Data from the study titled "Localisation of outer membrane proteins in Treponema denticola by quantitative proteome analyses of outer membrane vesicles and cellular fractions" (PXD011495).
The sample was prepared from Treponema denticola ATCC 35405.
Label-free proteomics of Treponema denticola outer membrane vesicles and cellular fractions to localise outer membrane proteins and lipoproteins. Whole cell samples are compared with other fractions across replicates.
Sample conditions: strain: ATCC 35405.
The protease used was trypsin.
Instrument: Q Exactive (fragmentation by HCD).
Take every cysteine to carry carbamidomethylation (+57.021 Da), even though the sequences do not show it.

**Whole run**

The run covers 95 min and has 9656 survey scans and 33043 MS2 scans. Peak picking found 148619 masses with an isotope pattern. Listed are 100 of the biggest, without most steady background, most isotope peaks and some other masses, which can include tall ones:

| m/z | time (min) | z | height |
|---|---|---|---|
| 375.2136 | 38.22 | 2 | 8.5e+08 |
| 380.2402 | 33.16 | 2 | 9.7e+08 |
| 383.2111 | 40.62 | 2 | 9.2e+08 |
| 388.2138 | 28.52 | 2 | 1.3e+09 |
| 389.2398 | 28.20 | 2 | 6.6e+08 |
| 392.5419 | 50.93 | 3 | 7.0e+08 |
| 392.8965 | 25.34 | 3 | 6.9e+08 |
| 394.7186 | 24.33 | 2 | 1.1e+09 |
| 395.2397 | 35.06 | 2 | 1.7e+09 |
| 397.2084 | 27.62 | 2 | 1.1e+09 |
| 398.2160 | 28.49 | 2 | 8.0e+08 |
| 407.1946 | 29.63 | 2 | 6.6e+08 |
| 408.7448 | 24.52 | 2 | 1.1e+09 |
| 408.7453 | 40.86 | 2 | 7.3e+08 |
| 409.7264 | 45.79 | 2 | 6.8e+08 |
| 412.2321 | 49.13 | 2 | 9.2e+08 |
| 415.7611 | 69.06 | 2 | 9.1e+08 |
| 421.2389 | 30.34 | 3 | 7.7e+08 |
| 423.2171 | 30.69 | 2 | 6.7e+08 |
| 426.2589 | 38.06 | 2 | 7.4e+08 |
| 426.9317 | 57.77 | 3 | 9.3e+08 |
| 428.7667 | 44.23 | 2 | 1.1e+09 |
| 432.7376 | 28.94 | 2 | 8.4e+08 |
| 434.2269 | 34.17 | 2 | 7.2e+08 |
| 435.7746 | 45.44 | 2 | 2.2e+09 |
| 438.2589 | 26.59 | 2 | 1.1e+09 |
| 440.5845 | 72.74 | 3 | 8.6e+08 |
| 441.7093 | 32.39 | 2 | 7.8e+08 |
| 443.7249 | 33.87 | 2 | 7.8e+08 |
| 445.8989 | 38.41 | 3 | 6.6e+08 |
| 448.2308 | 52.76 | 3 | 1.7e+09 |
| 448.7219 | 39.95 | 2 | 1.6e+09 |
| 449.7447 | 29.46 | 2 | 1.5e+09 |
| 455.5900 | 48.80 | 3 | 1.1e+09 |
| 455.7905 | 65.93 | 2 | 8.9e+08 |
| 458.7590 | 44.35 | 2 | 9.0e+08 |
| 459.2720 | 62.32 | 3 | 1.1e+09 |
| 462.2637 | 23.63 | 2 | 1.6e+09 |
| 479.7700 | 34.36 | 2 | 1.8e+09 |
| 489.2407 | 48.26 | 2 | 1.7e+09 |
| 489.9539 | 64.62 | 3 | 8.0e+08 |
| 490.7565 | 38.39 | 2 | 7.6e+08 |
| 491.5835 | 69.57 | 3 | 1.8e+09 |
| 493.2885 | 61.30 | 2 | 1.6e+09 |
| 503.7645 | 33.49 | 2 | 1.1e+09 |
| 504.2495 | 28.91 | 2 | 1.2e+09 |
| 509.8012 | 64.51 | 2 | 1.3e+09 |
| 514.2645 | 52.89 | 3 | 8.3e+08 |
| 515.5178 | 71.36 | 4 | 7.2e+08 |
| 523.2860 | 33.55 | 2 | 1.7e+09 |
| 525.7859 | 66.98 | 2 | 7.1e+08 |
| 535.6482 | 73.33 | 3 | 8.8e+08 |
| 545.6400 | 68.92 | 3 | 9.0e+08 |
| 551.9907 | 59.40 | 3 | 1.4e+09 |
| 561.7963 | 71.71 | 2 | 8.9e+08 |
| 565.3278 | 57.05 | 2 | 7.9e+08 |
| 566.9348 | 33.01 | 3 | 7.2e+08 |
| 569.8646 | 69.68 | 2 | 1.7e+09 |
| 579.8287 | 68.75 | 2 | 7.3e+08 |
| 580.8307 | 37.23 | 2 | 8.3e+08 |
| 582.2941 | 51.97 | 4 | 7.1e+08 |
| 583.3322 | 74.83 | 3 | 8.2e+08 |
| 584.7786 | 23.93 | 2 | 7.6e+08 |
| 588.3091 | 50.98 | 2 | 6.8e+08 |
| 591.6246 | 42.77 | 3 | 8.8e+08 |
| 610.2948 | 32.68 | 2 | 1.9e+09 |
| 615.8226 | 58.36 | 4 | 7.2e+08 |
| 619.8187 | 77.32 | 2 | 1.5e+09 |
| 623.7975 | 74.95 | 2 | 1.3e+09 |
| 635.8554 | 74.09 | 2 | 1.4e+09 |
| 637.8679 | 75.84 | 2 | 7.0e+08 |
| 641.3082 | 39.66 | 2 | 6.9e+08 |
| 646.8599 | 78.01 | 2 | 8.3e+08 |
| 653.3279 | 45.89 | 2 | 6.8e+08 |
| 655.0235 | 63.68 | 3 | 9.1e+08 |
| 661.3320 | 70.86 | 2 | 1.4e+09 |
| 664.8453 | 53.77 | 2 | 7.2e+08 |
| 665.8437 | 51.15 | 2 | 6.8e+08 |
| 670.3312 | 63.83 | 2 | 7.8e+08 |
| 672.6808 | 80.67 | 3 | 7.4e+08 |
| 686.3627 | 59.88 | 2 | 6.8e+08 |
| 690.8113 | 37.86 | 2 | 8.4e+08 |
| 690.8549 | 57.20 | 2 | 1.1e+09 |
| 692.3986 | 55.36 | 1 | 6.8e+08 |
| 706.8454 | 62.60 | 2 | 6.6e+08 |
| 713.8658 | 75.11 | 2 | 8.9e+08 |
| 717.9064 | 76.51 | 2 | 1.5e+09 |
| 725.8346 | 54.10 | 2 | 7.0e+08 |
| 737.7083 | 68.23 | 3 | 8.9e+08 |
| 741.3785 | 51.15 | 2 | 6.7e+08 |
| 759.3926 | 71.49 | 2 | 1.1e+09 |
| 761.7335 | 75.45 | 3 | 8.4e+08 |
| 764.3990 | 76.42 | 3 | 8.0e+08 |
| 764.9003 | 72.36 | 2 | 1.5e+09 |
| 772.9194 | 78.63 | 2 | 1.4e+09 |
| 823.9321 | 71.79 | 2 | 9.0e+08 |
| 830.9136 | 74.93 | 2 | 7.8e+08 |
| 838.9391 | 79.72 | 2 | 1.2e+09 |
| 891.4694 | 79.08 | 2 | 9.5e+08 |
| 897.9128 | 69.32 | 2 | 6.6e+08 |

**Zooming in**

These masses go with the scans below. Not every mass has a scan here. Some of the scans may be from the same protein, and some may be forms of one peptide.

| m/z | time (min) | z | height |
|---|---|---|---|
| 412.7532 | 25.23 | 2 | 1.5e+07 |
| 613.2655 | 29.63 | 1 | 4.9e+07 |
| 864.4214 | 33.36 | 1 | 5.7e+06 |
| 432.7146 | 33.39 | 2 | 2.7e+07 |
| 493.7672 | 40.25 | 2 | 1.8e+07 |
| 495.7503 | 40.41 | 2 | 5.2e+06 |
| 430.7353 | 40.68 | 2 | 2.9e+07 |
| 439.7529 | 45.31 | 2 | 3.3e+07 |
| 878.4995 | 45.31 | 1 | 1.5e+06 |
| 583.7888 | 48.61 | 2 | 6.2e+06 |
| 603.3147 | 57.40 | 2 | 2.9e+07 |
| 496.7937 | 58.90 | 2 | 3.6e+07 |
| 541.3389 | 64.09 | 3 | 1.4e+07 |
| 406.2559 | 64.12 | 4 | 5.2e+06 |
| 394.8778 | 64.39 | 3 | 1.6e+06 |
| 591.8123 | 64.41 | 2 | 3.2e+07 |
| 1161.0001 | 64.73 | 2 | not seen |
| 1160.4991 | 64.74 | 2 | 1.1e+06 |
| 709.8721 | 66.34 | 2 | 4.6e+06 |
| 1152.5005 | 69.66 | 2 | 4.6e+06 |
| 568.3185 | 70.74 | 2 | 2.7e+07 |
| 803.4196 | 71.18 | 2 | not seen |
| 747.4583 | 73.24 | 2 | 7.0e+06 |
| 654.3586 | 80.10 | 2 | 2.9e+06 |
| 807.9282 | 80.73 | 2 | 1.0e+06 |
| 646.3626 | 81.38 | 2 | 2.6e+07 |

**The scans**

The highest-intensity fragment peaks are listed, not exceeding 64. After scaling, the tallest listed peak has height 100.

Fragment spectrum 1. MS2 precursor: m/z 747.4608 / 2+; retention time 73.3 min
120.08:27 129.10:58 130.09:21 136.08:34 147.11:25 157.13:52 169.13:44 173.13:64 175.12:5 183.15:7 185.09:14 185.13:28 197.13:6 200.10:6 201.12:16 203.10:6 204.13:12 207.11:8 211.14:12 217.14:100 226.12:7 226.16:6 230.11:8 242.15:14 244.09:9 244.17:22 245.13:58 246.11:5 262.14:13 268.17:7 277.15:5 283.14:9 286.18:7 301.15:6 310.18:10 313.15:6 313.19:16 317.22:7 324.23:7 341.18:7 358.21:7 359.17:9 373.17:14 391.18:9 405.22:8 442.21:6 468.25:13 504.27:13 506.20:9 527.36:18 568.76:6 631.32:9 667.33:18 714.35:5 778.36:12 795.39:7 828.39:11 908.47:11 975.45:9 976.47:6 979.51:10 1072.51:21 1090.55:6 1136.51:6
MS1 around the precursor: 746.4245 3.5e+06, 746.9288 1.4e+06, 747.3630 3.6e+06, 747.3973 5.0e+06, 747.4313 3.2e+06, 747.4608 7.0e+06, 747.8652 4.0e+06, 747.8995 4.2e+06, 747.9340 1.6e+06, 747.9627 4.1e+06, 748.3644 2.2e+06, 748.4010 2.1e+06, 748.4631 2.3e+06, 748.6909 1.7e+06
Best hit: KNEILQLAILNPK, 0.50
Source protein: FeS assembly ATPase SufC (sufC, Q73PX9), if the peptide is right
Peak annotations: 147.11 (y1), 244.17 (y2), 358.21 (y3), 129.10 (y1-H2O), 130.09 (y1-NH3), 226.16 (y2-H2O), 341.18 (y3-NH3), 226.12 (b2-NH3), 468.25 (b4-NH3)

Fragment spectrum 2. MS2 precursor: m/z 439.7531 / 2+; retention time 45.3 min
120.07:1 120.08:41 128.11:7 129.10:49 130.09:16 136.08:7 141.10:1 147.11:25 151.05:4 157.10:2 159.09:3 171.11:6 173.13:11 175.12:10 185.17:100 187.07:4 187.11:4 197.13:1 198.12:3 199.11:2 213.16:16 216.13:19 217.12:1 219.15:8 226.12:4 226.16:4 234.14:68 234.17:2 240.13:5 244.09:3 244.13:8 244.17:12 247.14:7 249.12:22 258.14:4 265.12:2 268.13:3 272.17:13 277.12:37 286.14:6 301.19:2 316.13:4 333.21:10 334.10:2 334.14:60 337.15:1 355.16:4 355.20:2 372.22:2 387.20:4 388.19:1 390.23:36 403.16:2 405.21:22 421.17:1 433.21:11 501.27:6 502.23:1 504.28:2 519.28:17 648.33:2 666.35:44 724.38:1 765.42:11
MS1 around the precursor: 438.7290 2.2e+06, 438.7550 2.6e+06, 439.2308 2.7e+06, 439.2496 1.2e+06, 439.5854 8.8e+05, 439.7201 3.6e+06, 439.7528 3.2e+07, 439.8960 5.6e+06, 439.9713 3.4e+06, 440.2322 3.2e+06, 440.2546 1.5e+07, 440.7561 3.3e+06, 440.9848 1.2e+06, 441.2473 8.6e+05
Best hit: IVFEGVSK, 0.99
Source protein: FeS assembly ATPase SufC (sufC, Q73PX9)
Peak annotations: 147.11 (y1), 234.14 (y2), 333.21 (y3), 390.23 (y4), 519.28 (y5), 666.35 (y6), 765.42 (y7), 213.16 (b2), 129.10 (y1-H2O), 130.09 (y1-NH3), 216.13 (y2-H2O), 217.12 (y2-NH3), 372.22 (y4-H2O), 187.11 (y4-NH3²⁺), 501.27 (y5-H2O), 648.33 (y6-H2O), 185.17 (a2), 157.10 (int. GV), 187.07 (int. EG), 219.15 (int. VF-CO), 226.12 (int. GVS-H2O), 244.13 (int. GVS), 247.14 (int. VF), 249.12 (int. FE-CO), 268.13 (int. EGV-H2O), 277.12 (int. FE), 286.14 (int. EGV), 316.13 (int. FEG-H2O), 334.14 (int. FEG), 433.21 (int. VFEG), 120.08 (imm(F))

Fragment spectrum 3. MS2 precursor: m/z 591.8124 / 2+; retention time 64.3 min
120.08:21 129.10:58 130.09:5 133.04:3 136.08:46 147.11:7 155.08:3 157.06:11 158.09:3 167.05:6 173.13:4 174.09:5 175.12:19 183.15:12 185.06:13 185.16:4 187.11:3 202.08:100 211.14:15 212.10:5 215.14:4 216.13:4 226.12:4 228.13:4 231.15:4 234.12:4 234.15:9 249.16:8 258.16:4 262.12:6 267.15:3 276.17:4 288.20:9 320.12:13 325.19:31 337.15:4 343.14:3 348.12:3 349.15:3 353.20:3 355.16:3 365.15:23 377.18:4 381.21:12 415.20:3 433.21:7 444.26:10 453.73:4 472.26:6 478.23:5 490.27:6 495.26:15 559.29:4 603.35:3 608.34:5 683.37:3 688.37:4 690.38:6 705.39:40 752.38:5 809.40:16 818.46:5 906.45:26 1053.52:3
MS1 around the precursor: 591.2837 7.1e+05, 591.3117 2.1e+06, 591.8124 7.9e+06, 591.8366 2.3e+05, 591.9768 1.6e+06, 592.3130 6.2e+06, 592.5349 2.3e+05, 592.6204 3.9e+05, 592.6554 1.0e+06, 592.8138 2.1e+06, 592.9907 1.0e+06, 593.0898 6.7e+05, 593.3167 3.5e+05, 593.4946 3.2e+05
Best hit: SNYIPLNFSK, 0.99
Source protein: Protochlamydia outer membrane protein domain-containing protein (TDE_0981, Q73P18)
Peak annotations: 147.11 (y1), 234.15 (y2), 381.21 (y3), 495.26 (y4), 608.34 (y5), 705.39 (y6), 353.20 (y6²⁺), 202.08 (b2), 365.15 (b3), 478.23 (b4), 688.37 (b6), 129.10 (y1-H2O), 130.09 (y1-NH3), 216.13 (y2-H2O), 185.06 (b2-NH3), 348.12 (b3-NH3), 174.09 (a2), 337.15 (a3), 183.15 (int. IP-CO), 211.14 (int. IP), 228.13 (int. LN), 234.12 (int. NF-CO), 262.12 (int. NF), 325.19 (int. PLN), 349.15 (int. NFS), 472.26 (int. PLNF), 559.29 (int. PLNFS), 120.08 (imm(F)), 136.08 (imm(Y))

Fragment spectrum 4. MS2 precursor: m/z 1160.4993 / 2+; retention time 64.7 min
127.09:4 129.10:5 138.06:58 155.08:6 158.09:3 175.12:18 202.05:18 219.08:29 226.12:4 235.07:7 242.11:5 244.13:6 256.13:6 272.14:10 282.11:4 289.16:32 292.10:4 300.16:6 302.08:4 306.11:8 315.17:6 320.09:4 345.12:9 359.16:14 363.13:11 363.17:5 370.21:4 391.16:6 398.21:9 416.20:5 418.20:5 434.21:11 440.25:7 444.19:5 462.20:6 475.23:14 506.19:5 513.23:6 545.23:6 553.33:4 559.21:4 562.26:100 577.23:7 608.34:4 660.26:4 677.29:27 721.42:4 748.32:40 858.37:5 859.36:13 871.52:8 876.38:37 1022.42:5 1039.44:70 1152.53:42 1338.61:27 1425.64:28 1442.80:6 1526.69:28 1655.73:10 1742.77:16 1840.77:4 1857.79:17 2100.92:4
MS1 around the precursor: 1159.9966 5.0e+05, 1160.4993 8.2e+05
Best hit: AM(+15.99)SGVDSETSWLYQADSGENR with an M+1 precursor, 0.99
Source protein: Protochlamydia outer membrane protein domain-containing protein (TDE_0981, Q73P18)
Peak annotations: 175.12 (y1), 289.16 (y2), 418.20 (y3), 475.23 (y4), 562.26 (y5), 677.29 (y6), 748.32 (y7), 876.38 (y8), 1039.44 (y9), 1152.53 (y10), 1338.61 (y11), 1425.64 (y12), 1526.69 (y13), 1655.73 (y14), 1742.77 (y15), 1857.79 (y16), 2100.92 (y19), 219.08 (b2), 306.11 (b3), 363.13 (b4), 577.23 (b6), 158.09 (y1-NH3), 272.14 (y2-NH3), 545.23 (y5-NH3), 660.26 (y6-NH3), 858.37 (y8-H2O), 859.36 (y8-NH3), 1022.42 (y9-NH3), 1840.77 (y16-NH3), 155.08 (b2-CH4SO), 242.11 (b3-CH4SO), 345.12 (b4-H2O), 398.21 (b5-CH4SO), 444.19 (b5-H2O), 513.23 (b6-CH4SO), 226.12 (int. SGV-H2O), 235.07 (int. M(+15.99)S), 244.13 (int. SGV), 292.10 (int. M(+15.99)SG), 359.16 (int. SGVD), 391.16 (int. M(+15.99)SGV)

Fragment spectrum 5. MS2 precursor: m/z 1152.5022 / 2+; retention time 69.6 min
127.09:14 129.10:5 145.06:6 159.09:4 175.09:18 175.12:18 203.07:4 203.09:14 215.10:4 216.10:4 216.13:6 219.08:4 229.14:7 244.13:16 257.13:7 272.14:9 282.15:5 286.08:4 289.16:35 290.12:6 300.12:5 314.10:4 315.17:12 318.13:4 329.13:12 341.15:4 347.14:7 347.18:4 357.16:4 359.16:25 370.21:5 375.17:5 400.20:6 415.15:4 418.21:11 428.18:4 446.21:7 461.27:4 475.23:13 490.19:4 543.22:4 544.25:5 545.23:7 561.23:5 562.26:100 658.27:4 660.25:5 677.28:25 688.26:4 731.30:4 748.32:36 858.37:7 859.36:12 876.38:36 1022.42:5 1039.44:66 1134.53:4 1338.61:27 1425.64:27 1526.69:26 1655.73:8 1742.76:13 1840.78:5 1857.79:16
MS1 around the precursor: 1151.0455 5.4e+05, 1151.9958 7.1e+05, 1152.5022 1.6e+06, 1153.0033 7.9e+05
Best hit: AMSGVDSETSWLYQADSGENR with an M+1 precursor, 0.99
Source protein: Protochlamydia outer membrane protein domain-containing protein (TDE_0981, Q73P18)
Peak annotations: 175.12 (y1), 289.16 (y2), 475.23 (y4), 562.26 (y5), 677.28 (y6), 748.32 (y7), 876.38 (y8), 1039.44 (y9), 1338.61 (y11), 1425.64 (y12), 1526.69 (y13), 1655.73 (y14), 1742.76 (y15), 1857.79 (y16), 203.09 (b2), 290.12 (b3), 347.14 (b4), 446.21 (b5), 561.23 (b6), 272.14 (y2-NH3), 544.25 (y5-H2O), 545.23 (y5-NH3), 660.25 (y6-NH3), 731.30 (y7-NH3), 858.37 (y8-H2O), 859.36 (y8-NH3), 1022.42 (y9-NH3), 1840.78 (y16-NH3), 329.13 (b4-H2O), 543.22 (b6-H2O), 175.09 (a2), 418.21 (a5), 145.06 (int. SG), 203.07 (int. DS), 215.10 (int. VD), 219.08 (int. MS), 244.13 (int. SGV), 300.12 (int. SET-H2O), 318.13 (int. SET), 357.16 (int. TSW-H2O), 359.16 (int. SGVD), 375.17 (int. TSW), 159.09 (imm(W))

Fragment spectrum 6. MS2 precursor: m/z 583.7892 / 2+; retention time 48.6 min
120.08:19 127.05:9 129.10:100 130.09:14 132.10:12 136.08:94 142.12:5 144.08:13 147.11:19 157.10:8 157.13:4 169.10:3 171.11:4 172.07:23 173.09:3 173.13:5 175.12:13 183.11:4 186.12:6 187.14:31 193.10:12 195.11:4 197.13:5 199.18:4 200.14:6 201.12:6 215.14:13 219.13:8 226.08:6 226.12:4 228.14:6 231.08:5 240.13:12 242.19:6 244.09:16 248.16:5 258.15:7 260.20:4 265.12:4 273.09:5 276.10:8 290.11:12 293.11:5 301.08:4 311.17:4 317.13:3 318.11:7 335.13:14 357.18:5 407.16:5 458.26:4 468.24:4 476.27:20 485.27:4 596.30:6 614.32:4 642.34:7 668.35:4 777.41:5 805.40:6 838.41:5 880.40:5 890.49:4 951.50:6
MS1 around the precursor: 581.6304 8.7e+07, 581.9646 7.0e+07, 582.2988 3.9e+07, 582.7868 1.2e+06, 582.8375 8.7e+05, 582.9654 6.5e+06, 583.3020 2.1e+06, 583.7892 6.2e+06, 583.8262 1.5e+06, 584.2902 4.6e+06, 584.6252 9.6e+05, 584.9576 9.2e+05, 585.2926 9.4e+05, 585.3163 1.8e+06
Best hit: NGYENIKESL, 0.98
Source protein: FeS assembly ATPase SufC (sufC, Q73PX9)
Peak annotations: 132.10 (y1), 219.13 (y2), 476.27 (y4), 172.07 (b2), 335.13 (b3), 201.12 (y2-H2O), 458.26 (y4-H2O), 317.13 (b3-H2O), 318.11 (b3-NH3), 144.08 (a2), 357.18 (int. ENI), 407.16 (int. YEN), 485.27 (int. ENIK), 136.08 (imm(Y))

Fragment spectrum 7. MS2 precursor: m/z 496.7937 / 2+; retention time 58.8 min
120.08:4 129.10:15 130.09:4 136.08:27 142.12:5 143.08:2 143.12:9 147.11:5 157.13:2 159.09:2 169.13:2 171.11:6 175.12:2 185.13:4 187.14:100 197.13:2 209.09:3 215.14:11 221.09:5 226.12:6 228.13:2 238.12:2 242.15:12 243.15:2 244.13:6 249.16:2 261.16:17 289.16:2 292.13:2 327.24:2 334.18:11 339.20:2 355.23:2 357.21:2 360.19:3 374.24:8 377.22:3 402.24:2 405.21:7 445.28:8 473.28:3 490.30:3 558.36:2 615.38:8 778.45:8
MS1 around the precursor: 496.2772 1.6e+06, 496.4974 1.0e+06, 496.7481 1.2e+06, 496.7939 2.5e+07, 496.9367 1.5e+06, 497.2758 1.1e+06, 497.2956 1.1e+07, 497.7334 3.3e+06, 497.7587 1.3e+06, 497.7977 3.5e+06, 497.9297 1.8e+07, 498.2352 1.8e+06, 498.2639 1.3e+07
Best hit: TLYGLALNK, 0.99
Source protein: Protochlamydia outer membrane protein domain-containing protein (TDE_0981, Q73P18)
Peak annotations: 147.11 (y1), 261.16 (y2), 374.24 (y3), 445.28 (y4), 558.36 (y5), 615.38 (y6), 778.45 (y7), 215.14 (b2), 129.10 (y1-H2O), 130.09 (y1-NH3), 243.15 (y2-H2O), 244.13 (y2-NH3), 357.21 (y3-NH3), 197.13 (b2-H2O), 360.19 (b3-H2O), 187.14 (a2), 143.12 (int. GL-CO), 157.13 (int. LA-CO), 171.11 (int. GL), 185.13 (int. LA), 221.09 (int. YG), 228.13 (int. LN), 242.15 (int. GLA), 334.18 (int. LYG), 355.23 (int. GLAL), 405.21 (int. YGLA), 136.08 (imm(Y))

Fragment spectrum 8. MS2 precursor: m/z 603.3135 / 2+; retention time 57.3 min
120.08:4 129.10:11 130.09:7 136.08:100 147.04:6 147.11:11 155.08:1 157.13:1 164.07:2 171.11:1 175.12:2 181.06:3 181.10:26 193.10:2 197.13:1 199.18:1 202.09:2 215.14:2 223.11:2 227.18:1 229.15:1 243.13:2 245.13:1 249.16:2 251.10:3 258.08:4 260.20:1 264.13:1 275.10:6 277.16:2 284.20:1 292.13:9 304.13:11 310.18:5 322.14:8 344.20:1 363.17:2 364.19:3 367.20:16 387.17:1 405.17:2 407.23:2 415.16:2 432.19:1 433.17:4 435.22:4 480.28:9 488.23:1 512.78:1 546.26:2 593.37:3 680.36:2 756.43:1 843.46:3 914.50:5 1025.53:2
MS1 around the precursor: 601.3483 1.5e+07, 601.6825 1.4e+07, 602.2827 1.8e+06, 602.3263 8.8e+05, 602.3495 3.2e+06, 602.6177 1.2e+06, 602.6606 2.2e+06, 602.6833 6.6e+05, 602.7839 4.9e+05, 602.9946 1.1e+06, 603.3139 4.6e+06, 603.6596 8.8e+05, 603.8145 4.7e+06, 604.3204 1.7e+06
Best hit: YQASYLIGYK, 0.99
Source protein: Protochlamydia outer membrane protein domain-containing protein (TDE_0981, Q73P18)
Peak annotations: 147.11 (y1), 310.18 (y2), 367.20 (y3), 480.28 (y4), 593.37 (y5), 756.43 (y6), 843.46 (y7), 914.50 (y8), 292.13 (b2), 363.17 (b3), 129.10 (y1-H2O), 130.09 (y1-NH3), 1025.53 (y9-NH3), 512.78 (y9-H2O²⁺), 275.10 (b2-NH3), 432.19 (b4-H2O), 433.17 (b4-NH3), 264.13 (a2), 171.11 (int. IG), 199.18 (int. LI-CO), 223.11 (int. SY-CO), 227.18 (int. LI), 249.16 (int. YL-CO), 251.10 (int. SY), 277.16 (int. YL), 284.20 (int. LIG), 304.13 (int. ASY-H2O), 322.14 (int. ASY), 364.19 (int. SYL), 435.22 (int. ASYL), 136.08 (imm(Y))

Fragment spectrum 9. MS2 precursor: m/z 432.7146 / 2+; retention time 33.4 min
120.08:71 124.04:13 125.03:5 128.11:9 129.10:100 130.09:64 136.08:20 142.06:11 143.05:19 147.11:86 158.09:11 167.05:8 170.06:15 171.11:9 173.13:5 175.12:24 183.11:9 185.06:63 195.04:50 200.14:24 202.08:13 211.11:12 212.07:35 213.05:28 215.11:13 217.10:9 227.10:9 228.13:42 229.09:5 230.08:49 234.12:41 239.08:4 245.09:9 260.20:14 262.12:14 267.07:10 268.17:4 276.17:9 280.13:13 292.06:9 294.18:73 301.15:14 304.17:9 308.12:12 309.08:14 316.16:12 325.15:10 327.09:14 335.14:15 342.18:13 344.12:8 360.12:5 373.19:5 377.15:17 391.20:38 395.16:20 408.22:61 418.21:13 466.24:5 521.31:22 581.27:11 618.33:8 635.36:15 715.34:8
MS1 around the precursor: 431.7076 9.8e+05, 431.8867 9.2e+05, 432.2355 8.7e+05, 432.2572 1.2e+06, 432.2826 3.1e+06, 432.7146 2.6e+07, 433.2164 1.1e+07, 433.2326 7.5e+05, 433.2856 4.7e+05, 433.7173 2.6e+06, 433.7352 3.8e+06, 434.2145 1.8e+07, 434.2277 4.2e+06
Best hit: DNNINFK, 0.99
Source protein: Protochlamydia outer membrane protein domain-containing protein (TDE_0981, Q73P18)
Peak annotations: 147.11 (y1), 294.18 (y2), 408.22 (y3), 521.31 (y4), 635.36 (y5), 230.08 (b2), 344.12 (b3), 129.10 (y1-H2O), 130.09 (y1-NH3), 276.17 (y2-H2O), 391.20 (y3-NH3), 618.33 (y5-NH3), 212.07 (b2-H2O), 213.05 (b2-NH3), 327.09 (b3-NH3), 202.08 (a2), 200.14 (int. NI-CO), 228.13 (int. NI), 229.09 (int. NN), 234.12 (int. NF-CO), 262.12 (int. NF), 342.18 (int. NNI), 120.08 (imm(F))

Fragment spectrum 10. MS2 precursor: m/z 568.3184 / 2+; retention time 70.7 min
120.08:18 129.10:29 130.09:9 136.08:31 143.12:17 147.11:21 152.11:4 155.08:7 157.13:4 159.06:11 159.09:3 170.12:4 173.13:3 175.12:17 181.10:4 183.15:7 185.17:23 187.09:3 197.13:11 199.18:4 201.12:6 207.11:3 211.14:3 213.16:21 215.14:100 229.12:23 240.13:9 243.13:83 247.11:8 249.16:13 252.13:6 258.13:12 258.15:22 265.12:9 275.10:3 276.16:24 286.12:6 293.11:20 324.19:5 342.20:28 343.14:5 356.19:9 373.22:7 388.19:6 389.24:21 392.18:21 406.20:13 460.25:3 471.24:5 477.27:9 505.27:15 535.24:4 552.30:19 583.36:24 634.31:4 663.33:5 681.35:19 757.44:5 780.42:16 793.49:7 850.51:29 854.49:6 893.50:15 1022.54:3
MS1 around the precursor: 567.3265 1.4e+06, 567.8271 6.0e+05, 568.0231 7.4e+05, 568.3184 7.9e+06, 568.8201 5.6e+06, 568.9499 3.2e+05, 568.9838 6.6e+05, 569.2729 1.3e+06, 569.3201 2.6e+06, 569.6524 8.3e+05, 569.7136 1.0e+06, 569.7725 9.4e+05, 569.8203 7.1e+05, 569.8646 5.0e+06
Best hit: LELVEYIEK, 0.99
Source protein: FeS assembly ATPase SufC (sufC, Q73PX9)
Peak annotations: 147.11 (y1), 276.16 (y2), 389.24 (y3), 552.30 (y4), 681.35 (y5), 780.42 (y6), 893.50 (y7), 1022.54 (y8), 243.13 (b2), 129.10 (y1-H2O), 130.09 (y1-NH3), 663.33 (y5-H2O), 215.14 (a2), 185.17 (int. LV-CO), 201.12 (int. VE-CO), 213.16 (int. LV), 229.12 (int. VE), 265.12 (int. EY-CO), 275.10 (int. EY-H2O), 293.11 (int. EY), 324.19 (int. ELV-H2O), 342.20 (int. ELV), 388.19 (int. EYI-H2O), 392.18 (int. VEY), 406.20 (int. EYI), 471.24 (int. ELVE), 505.27 (int. LVEY), 535.24 (int. EYIE), 136.08 (imm(Y))

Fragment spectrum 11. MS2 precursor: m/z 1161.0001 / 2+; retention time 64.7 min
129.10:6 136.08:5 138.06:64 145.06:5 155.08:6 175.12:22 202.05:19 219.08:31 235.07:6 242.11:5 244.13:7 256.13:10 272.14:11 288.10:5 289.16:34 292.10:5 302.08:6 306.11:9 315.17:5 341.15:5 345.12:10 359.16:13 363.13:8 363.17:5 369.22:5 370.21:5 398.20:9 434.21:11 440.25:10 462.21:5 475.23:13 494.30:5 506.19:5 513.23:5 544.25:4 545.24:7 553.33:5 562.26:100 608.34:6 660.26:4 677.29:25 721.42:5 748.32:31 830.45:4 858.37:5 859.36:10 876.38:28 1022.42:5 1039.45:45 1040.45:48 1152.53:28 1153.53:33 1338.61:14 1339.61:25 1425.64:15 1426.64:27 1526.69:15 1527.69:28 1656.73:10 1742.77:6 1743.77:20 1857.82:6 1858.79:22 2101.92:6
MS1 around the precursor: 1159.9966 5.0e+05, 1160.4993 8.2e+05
Best hit: AM(+15.99)SGVDSETSWLYQADSGENR with an M+2 precursor, 0.99
Source protein: Protochlamydia outer membrane protein domain-containing protein (TDE_0981, Q73P18)
Peak annotations: 175.12 (y1), 289.16 (y2), 475.23 (y4), 562.26 (y5), 677.29 (y6), 748.32 (y7), 876.38 (y8), 1039.45 (y9), 1152.53 (y10), 1338.61 (y11), 1425.64 (y12), 1526.69 (y13), 1742.77 (y15), 219.08 (b2), 306.11 (b3), 363.13 (b4), 462.21 (b5), 272.14 (y2-NH3), 544.25 (y5-H2O), 545.24 (y5-NH3), 660.26 (y6-NH3), 858.37 (y8-H2O), 859.36 (y8-NH3), 1022.42 (y9-NH3), 155.08 (b2-CH4SO), 242.11 (b3-CH4SO), 288.10 (b3-H2O), 345.12 (b4-H2O), 398.20 (b5-CH4SO), 513.23 (b6-CH4SO), 434.21 (a5), 145.06 (int. SG), 235.07 (int. M(+15.99)S), 244.13 (int. SGV), 292.10 (int. M(+15.99)SG), 359.16 (int. SGVD), 136.08 (imm(Y)), 1040.45 (y9 M+1), 1153.53 (y10 M+1), 1339.61 (y11 M+1), 1426.64 (y12 M+1), 1527.69 (y13 M+1), 1743.77 (y15 M+1)

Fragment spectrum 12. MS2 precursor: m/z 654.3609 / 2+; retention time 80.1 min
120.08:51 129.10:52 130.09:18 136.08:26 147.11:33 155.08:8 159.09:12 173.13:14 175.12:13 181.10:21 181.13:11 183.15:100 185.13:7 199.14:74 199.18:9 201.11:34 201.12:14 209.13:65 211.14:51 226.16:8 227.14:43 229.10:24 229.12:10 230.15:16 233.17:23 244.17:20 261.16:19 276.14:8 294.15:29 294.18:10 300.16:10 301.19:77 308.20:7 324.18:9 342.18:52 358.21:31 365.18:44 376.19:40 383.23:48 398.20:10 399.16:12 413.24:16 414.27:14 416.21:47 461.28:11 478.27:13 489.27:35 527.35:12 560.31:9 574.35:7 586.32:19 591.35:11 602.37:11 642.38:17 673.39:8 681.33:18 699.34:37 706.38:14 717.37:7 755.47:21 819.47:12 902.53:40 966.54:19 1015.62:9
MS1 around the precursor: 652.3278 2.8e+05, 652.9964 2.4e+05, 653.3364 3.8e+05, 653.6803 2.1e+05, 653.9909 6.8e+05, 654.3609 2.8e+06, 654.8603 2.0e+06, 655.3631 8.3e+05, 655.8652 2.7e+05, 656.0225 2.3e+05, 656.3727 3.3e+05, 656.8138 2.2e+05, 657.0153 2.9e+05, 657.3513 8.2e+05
Best hit: MPIFLDLIAM(+15.99)K, 0.99
Source protein: Protochlamydia outer membrane protein domain-containing protein (TDE_0981, Q73P18)
Peak annotations: 147.11 (y1), 294.15 (y2), 365.18 (y3), 478.27 (y4), 591.35 (y5), 706.38 (y6), 819.47 (y7), 966.54 (y8), 229.10 (b2), 342.18 (b3), 717.37 (b6), 129.10 (y1-H2O), 130.09 (y1-NH3), 230.15 (y2-CH4SO), 276.14 (y2-H2O), 301.19 (y3-CH4SO), 414.27 (y4-CH4SO), 527.35 (y5-CH4SO), 642.38 (y6-CH4SO), 755.47 (y7-CH4SO), 902.53 (y8-CH4SO), 1015.62 (y9-CH4SO), 324.18 (b3-H2O), 201.11 (a2), 358.21 (int. PIF), 376.19 (int. FLD), 413.24 (int. DLIA), 489.27 (int. IFLD), 586.32 (int. PIFLD), 120.08 (imm(F))

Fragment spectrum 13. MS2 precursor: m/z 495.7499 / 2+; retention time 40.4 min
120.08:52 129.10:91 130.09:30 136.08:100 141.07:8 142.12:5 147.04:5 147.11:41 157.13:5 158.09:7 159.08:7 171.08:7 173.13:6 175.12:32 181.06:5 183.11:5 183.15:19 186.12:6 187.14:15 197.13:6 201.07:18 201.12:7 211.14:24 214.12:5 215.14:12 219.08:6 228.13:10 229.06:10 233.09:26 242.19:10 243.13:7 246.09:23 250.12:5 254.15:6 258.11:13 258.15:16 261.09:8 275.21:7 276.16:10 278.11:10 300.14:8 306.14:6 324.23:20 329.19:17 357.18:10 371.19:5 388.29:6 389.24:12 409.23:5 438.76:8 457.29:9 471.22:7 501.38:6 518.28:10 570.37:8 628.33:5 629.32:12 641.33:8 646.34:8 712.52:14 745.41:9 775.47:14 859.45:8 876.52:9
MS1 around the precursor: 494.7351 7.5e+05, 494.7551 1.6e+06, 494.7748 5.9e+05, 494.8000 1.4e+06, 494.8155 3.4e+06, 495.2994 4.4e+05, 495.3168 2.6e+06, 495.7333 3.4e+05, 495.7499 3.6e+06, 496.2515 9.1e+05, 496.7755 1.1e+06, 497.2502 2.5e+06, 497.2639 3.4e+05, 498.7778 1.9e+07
Best hit: MNVQELEK, 0.99
Source protein: YbaK/prolyl-tRNA synthetase domain protein (TDE_2368, Q73K54)
Peak annotations: 147.11 (y1), 276.16 (y2), 389.24 (y3), 518.28 (y4), 646.34 (y5), 745.41 (y6), 859.45 (y7), 246.09 (b2), 129.10 (y1-H2O), 130.09 (y1-NH3), 258.15 (y2-H2O), 628.33 (y5-H2O), 629.32 (y5-NH3), 229.06 (b2-NH3), 357.18 (int. VQE), 371.19 (int. QEL), 471.22 (int. NVQE)

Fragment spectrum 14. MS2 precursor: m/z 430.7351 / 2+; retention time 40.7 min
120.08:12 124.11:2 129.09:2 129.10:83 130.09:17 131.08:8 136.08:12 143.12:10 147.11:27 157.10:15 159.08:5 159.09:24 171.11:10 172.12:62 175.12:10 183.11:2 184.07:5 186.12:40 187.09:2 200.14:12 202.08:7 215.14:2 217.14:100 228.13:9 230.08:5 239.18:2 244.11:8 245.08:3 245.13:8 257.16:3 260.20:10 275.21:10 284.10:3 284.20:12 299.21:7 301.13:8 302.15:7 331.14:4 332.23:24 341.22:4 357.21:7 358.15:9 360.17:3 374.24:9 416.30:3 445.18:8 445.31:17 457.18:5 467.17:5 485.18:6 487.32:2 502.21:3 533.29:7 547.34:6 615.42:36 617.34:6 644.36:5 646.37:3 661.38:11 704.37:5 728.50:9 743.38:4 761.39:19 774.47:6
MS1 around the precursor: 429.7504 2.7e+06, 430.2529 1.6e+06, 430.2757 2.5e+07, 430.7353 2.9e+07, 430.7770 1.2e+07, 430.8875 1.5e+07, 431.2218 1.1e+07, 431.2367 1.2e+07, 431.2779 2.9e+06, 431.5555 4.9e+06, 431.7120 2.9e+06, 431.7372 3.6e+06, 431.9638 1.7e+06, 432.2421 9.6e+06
Best hit: VGSGWNIK, 0.99
Source protein: Protochlamydia outer membrane protein domain-containing protein (TDE_0981, Q73P18)
Peak annotations: 147.11 (y1), 260.20 (y2), 374.24 (y3), 617.34 (y5), 704.37 (y6), 761.39 (y7), 157.10 (b2), 130.09 (y1-NH3), 357.21 (y3-NH3), 743.38 (y7-H2O), 129.10 (a2), 184.07 (int. GSG-H2O), 202.08 (int. GSG), 331.14 (int. SGW), 358.15 (int. GWN), 445.18 (int. SGWN), 159.09 (imm(W))
Another precursor seems to contribute: MIGLIGKK, 2+, precursor 430.28. Ions: 245.13 (b2), 275.21 (y2), 302.15 (b3), 332.23 (y3), 445.31 (y4), 615.42 (y6), 728.50 (y7)

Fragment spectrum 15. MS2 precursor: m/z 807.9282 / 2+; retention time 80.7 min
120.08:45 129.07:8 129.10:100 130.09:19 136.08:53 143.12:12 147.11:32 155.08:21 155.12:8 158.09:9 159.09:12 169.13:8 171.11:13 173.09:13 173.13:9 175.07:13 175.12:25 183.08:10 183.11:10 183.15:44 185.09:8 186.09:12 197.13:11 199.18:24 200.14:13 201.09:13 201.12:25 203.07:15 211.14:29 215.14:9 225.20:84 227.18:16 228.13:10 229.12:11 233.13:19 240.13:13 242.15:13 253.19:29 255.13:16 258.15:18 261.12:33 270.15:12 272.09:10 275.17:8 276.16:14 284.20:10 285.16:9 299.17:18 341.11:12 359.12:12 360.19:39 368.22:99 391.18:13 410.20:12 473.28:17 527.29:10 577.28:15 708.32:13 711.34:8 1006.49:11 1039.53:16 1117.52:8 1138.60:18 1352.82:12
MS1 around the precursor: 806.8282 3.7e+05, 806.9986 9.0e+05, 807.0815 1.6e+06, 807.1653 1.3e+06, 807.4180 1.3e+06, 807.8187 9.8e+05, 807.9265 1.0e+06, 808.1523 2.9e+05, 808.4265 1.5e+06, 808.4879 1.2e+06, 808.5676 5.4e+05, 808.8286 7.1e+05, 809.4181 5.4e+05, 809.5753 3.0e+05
Best hit: (+26.02)-LLDIQGLQMSVDEK, 0.85
Source protein: FeS assembly ATPase SufC (sufC, Q73PX9)
Peak annotations: 147.11 (y1), 276.16 (y2), 391.18 (y3), 577.28 (y5), 708.32 (y6), 1006.49 (y9), 253.19 (b2), 368.22 (b3), 129.10 (y1-H2O), 130.09 (y1-NH3), 258.15 (y2-H2O), 1117.52 (y10-NH3), 225.20 (a2), 299.17 (int. IQG)

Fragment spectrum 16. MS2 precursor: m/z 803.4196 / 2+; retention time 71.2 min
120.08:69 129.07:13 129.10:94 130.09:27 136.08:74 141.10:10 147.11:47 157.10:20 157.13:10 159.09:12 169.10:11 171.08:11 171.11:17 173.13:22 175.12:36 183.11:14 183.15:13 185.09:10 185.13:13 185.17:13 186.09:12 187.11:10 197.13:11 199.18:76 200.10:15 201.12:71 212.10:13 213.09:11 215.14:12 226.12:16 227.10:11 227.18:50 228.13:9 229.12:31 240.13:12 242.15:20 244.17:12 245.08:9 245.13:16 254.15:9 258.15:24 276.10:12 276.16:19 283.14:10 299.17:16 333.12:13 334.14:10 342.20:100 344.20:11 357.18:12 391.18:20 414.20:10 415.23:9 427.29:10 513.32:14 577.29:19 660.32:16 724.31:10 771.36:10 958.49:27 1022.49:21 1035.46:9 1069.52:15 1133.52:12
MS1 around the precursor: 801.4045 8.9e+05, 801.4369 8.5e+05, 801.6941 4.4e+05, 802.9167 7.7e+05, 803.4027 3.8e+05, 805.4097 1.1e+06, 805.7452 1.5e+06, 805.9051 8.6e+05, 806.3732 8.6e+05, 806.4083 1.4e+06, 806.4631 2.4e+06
Best hit: LLDIQGLQM(+15.99)SVDEK with an M+1 precursor, 0.99
Source protein: FeS assembly ATPase SufC (sufC, Q73PX9)
Peak annotations: 147.11 (y1), 276.16 (y2), 391.18 (y3), 577.29 (y5), 724.31 (y6), 1022.49 (y9), 227.18 (b2), 342.20 (b3), 129.10 (y1-H2O), 130.09 (y1-NH3), 258.15 (y2-H2O), 660.32 (y6-CH4SO), 958.49 (y9-CH4SO), 1133.52 (y10-NH3), 199.18 (a2), 299.17 (int. IQG), 334.14 (int. M(+15.99)SV), 357.18 (int. DIQ)

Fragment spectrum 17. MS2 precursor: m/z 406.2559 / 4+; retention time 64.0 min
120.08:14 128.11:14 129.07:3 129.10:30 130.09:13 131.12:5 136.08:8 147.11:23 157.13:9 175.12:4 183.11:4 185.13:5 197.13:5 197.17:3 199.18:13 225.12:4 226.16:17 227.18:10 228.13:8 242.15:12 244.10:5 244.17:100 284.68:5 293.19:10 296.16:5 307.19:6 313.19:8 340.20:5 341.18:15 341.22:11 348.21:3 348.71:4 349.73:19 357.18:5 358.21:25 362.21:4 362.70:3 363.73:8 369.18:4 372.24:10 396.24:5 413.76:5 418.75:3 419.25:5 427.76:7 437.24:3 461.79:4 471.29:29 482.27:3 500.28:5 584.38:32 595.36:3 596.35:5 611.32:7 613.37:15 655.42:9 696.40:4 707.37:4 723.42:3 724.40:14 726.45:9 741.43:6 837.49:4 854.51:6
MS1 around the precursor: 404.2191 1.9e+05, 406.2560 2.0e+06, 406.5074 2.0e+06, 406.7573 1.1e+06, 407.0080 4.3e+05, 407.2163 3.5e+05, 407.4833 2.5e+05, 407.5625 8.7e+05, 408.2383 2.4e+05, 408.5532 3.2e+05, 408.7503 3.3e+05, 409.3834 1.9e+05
Best hit: KKNEILQLAILNPK, 0.99
Source protein: FeS assembly ATPase SufC (sufC, Q73PX9)
Peak annotations: 147.11 (y1), 244.17 (y2), 358.21 (y3), 471.29 (y4), 584.38 (y5), 655.42 (y6), 129.10 (b2²⁺), 500.28 (b4), 613.37 (b5), 307.19 (b5²⁺), 726.45 (b6), 363.73 (b6²⁺), 854.51 (b7), 427.76 (b7²⁺), 130.09 (y1-NH3), 226.16 (y2-H2O), 340.20 (y3-H2O), 341.18 (y3-NH3), 482.27 (b4-H2O), 595.36 (b5-H2O), 596.35 (b5-NH3), 837.49 (b7-NH3), 418.75 (b7-H2O²⁺), 419.25 (b7-NH3²⁺), 157.13 (int. LA-CO), 185.13 (int. LA), 199.18 (int. IL-CO), 227.18 (int. IL), 228.13 (int. LN), 242.15 (int. LQ), 244.10 (int. NE), 313.19 (int. QLA), 341.22 (int. ILN), 357.18 (int. NEI)

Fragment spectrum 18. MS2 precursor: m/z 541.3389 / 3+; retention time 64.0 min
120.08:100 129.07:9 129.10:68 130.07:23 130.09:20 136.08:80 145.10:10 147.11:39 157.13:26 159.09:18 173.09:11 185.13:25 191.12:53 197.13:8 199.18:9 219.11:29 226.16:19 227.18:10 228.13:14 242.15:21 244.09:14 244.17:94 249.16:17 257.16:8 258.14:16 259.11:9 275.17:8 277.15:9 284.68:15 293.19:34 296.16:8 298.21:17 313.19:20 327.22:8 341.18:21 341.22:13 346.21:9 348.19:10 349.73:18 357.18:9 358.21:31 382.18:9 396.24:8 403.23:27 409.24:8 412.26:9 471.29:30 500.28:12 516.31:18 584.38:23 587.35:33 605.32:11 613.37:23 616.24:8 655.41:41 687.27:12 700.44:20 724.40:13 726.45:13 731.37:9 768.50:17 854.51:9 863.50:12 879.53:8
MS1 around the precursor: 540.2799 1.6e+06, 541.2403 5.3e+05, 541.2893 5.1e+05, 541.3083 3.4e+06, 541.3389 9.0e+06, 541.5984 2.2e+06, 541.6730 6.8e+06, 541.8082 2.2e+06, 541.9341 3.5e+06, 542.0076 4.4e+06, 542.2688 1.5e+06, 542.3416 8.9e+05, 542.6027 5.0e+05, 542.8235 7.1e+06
The same neutral mass as scan 17, at another charge and at about the same time. The peaks in common include scan 17's b6, b7, y1, y2, y3, y4, y5 and y6.
Best hit: KKNEILQLAILNPK, 0.99
Source protein: FeS assembly ATPase SufC (sufC, Q73PX9)
Peak annotations: 147.11 (y1), 244.17 (y2), 358.21 (y3), 471.29 (y4), 584.38 (y5), 655.41 (y6), 768.50 (y7), 129.10 (b2²⁺), 500.28 (b4), 613.37 (b5), 726.45 (b6), 854.51 (b7), 130.09 (y1-NH3), 226.16 (y2-H2O), 341.18 (y3-NH3), 879.53 (y8-NH3), 298.21 (int. LAI), 313.19 (int. QLA), 341.22 (int. ILN), 357.18 (int. NEI), 412.26 (int. AILN)

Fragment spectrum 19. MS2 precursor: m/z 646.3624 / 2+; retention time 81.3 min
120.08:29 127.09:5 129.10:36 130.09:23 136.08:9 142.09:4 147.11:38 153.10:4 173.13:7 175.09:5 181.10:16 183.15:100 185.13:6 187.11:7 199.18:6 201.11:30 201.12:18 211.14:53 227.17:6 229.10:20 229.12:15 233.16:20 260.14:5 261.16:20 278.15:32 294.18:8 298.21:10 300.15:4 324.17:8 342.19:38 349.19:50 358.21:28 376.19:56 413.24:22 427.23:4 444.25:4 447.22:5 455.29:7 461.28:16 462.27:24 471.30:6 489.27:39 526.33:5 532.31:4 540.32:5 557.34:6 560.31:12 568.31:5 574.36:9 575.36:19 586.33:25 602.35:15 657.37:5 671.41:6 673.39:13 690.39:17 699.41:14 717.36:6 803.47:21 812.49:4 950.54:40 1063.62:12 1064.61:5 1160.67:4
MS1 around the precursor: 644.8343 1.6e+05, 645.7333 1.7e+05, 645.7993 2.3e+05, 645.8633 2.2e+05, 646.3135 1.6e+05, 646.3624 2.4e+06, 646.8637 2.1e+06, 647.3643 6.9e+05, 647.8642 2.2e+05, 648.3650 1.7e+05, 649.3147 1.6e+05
Against scan 12, this peptide measures about 16.00 Da lighter. The peaks in common include scan 12's b2, b6 and y1. Shifted by that mass: that scan's y2 to 278.15, y3 to 349.19, y4 to 462.27, y5 to 575.36, y6 to 690.39.
Best hit: MPIFLDLIAMK, 0.99
Source protein: Protochlamydia outer membrane protein domain-containing protein (TDE_0981, Q73P18)
Peak annotations: 147.11 (y1), 278.15 (y2), 349.19 (y3), 462.27 (y4), 575.36 (y5), 690.39 (y6), 803.47 (y7), 950.54 (y8), 1063.62 (y9), 532.31 (y9²⁺), 1160.67 (y10), 229.10 (b2), 717.36 (b6), 129.10 (y1-H2O), 130.09 (y1-NH3), 260.14 (y2-H2O), 324.17 (b3-H2O), 201.11 (a2), 298.21 (int. LIA), 358.21 (int. PIF), 376.19 (int. FLD), 413.24 (int. DLIA), 455.29 (int. LDLI), 471.30 (int. PIFL), 489.27 (int. IFLD), 586.33 (int. PIFLD), 699.41 (int. PIFLDL), 120.08 (imm(F))

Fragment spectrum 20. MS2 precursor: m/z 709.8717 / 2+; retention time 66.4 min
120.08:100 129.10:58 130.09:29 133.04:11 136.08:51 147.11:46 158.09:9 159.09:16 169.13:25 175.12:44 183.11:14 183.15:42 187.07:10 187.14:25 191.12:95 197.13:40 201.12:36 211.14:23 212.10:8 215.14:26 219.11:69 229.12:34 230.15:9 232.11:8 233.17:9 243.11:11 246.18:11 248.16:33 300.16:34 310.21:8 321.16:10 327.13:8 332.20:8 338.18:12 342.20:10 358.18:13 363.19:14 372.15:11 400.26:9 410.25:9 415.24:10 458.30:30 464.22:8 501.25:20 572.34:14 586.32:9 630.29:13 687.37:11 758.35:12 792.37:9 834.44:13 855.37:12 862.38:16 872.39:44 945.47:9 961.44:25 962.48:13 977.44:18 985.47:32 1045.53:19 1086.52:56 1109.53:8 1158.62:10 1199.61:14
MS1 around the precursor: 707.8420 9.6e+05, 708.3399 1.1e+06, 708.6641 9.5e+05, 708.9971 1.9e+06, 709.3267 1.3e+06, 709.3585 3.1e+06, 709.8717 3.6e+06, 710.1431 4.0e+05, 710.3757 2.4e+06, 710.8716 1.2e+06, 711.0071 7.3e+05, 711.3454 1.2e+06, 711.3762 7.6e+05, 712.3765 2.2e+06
Best hit: VPLM(+15.99)QFDNPLTK, 0.99
Source protein: Protochlamydia outer membrane protein domain-containing protein (TDE_0981, Q73P18)
Peak annotations: 147.11 (y1), 248.16 (y2), 458.30 (y4), 572.34 (y5), 687.37 (y6), 834.44 (y7), 1109.53 (y9), 197.13 (b2), 310.21 (b3), 961.44 (b8), 129.10 (y1-H2O), 130.09 (y1-NH3), 230.15 (y2-H2O), 945.47 (y8-NH3), 1045.53 (y9-CH4SO), 1158.62 (y10-CH4SO), 169.13 (a2), 327.13 (int. DNP), 358.18 (int. PLM(+15.99)), 120.08 (imm(F))

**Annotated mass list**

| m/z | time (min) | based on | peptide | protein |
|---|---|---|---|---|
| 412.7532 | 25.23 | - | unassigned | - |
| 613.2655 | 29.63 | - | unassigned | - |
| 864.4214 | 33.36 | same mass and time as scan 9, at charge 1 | DNNINFK | Protochlamydia outer membrane protein domain-containing protein (Q73P18) |
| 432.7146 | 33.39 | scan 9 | DNNINFK | Protochlamydia outer membrane protein domain-containing protein (Q73P18) |
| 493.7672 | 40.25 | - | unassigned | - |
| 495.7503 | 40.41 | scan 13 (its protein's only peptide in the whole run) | MNVQELEK | YbaK/prolyl-tRNA synthetase domain protein (Q73K54) (rests on one peptide) |
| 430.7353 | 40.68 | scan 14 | VGSGWNIK | Protochlamydia outer membrane protein domain-containing protein (Q73P18) |
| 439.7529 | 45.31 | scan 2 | IVFEGVSK | sufC |
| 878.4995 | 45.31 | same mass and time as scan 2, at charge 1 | IVFEGVSK | sufC |
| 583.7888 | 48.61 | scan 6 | NGYENIKESL | sufC |
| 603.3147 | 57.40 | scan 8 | YQASYLIGYK | Protochlamydia outer membrane protein domain-containing protein (Q73P18) |
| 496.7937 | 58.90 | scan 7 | TLYGLALNK | Protochlamydia outer membrane protein domain-containing protein (Q73P18) |
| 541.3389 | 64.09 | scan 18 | KKNEILQLAILNPK | sufC |
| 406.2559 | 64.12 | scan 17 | KKNEILQLAILNPK | sufC |
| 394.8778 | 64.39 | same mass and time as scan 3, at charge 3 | SNYIPLNFSK | Protochlamydia outer membrane protein domain-containing protein (Q73P18) |
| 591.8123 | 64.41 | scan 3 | SNYIPLNFSK | Protochlamydia outer membrane protein domain-containing protein (Q73P18) |
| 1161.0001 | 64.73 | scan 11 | AM(+15.99)SGVDSETSWLYQADSGENR with an M+2 precursor | Protochlamydia outer membrane protein domain-containing protein (Q73P18) |
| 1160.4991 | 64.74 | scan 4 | AM(+15.99)SGVDSETSWLYQADSGENR with an M+1 precursor | Protochlamydia outer membrane protein domain-containing protein (Q73P18) |
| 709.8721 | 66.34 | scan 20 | VPLM(+15.99)QFDNPLTK | Protochlamydia outer membrane protein domain-containing protein (Q73P18) |
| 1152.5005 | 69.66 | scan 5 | AMSGVDSETSWLYQADSGENR with an M+1 precursor | Protochlamydia outer membrane protein domain-containing protein (Q73P18) |
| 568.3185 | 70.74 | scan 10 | LELVEYIEK | sufC |
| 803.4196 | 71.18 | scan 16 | LLDIQGLQM(+15.99)SVDEK with an M+1 precursor | sufC |
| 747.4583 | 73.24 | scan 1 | KNEILQLAILNPK (uncertain) | sufC, if the peptide is right |
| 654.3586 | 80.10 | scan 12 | MPIFLDLIAM(+15.99)K | Protochlamydia outer membrane protein domain-containing protein (Q73P18) |
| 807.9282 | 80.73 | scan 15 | (+26.02)-LLDIQGLQMSVDEK | sufC |
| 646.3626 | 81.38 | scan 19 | MPIFLDLIAMK | Protochlamydia outer membrane protein domain-containing protein (Q73P18) |

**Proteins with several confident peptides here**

- Scans 2, 6, 10, 15, 16, 17 and 18: 5 peptides of FeS assembly ATPase SufC (sufC, Q73PX9). These scans cover residues 3-16, 150-163, 181-188 and 228-246 of its 246 residues. Scan 1 may belong here too.
- Scans 3, 4, 5, 7, 8, 9, 11, 12, 14, 19 and 20: 8 peptides of Protochlamydia outer membrane protein domain-containing protein (TDE_0981, Q73P18). These scans cover residues 64-82, 114-130, 136-145, 183-203 and 208-228 of its 319 residues.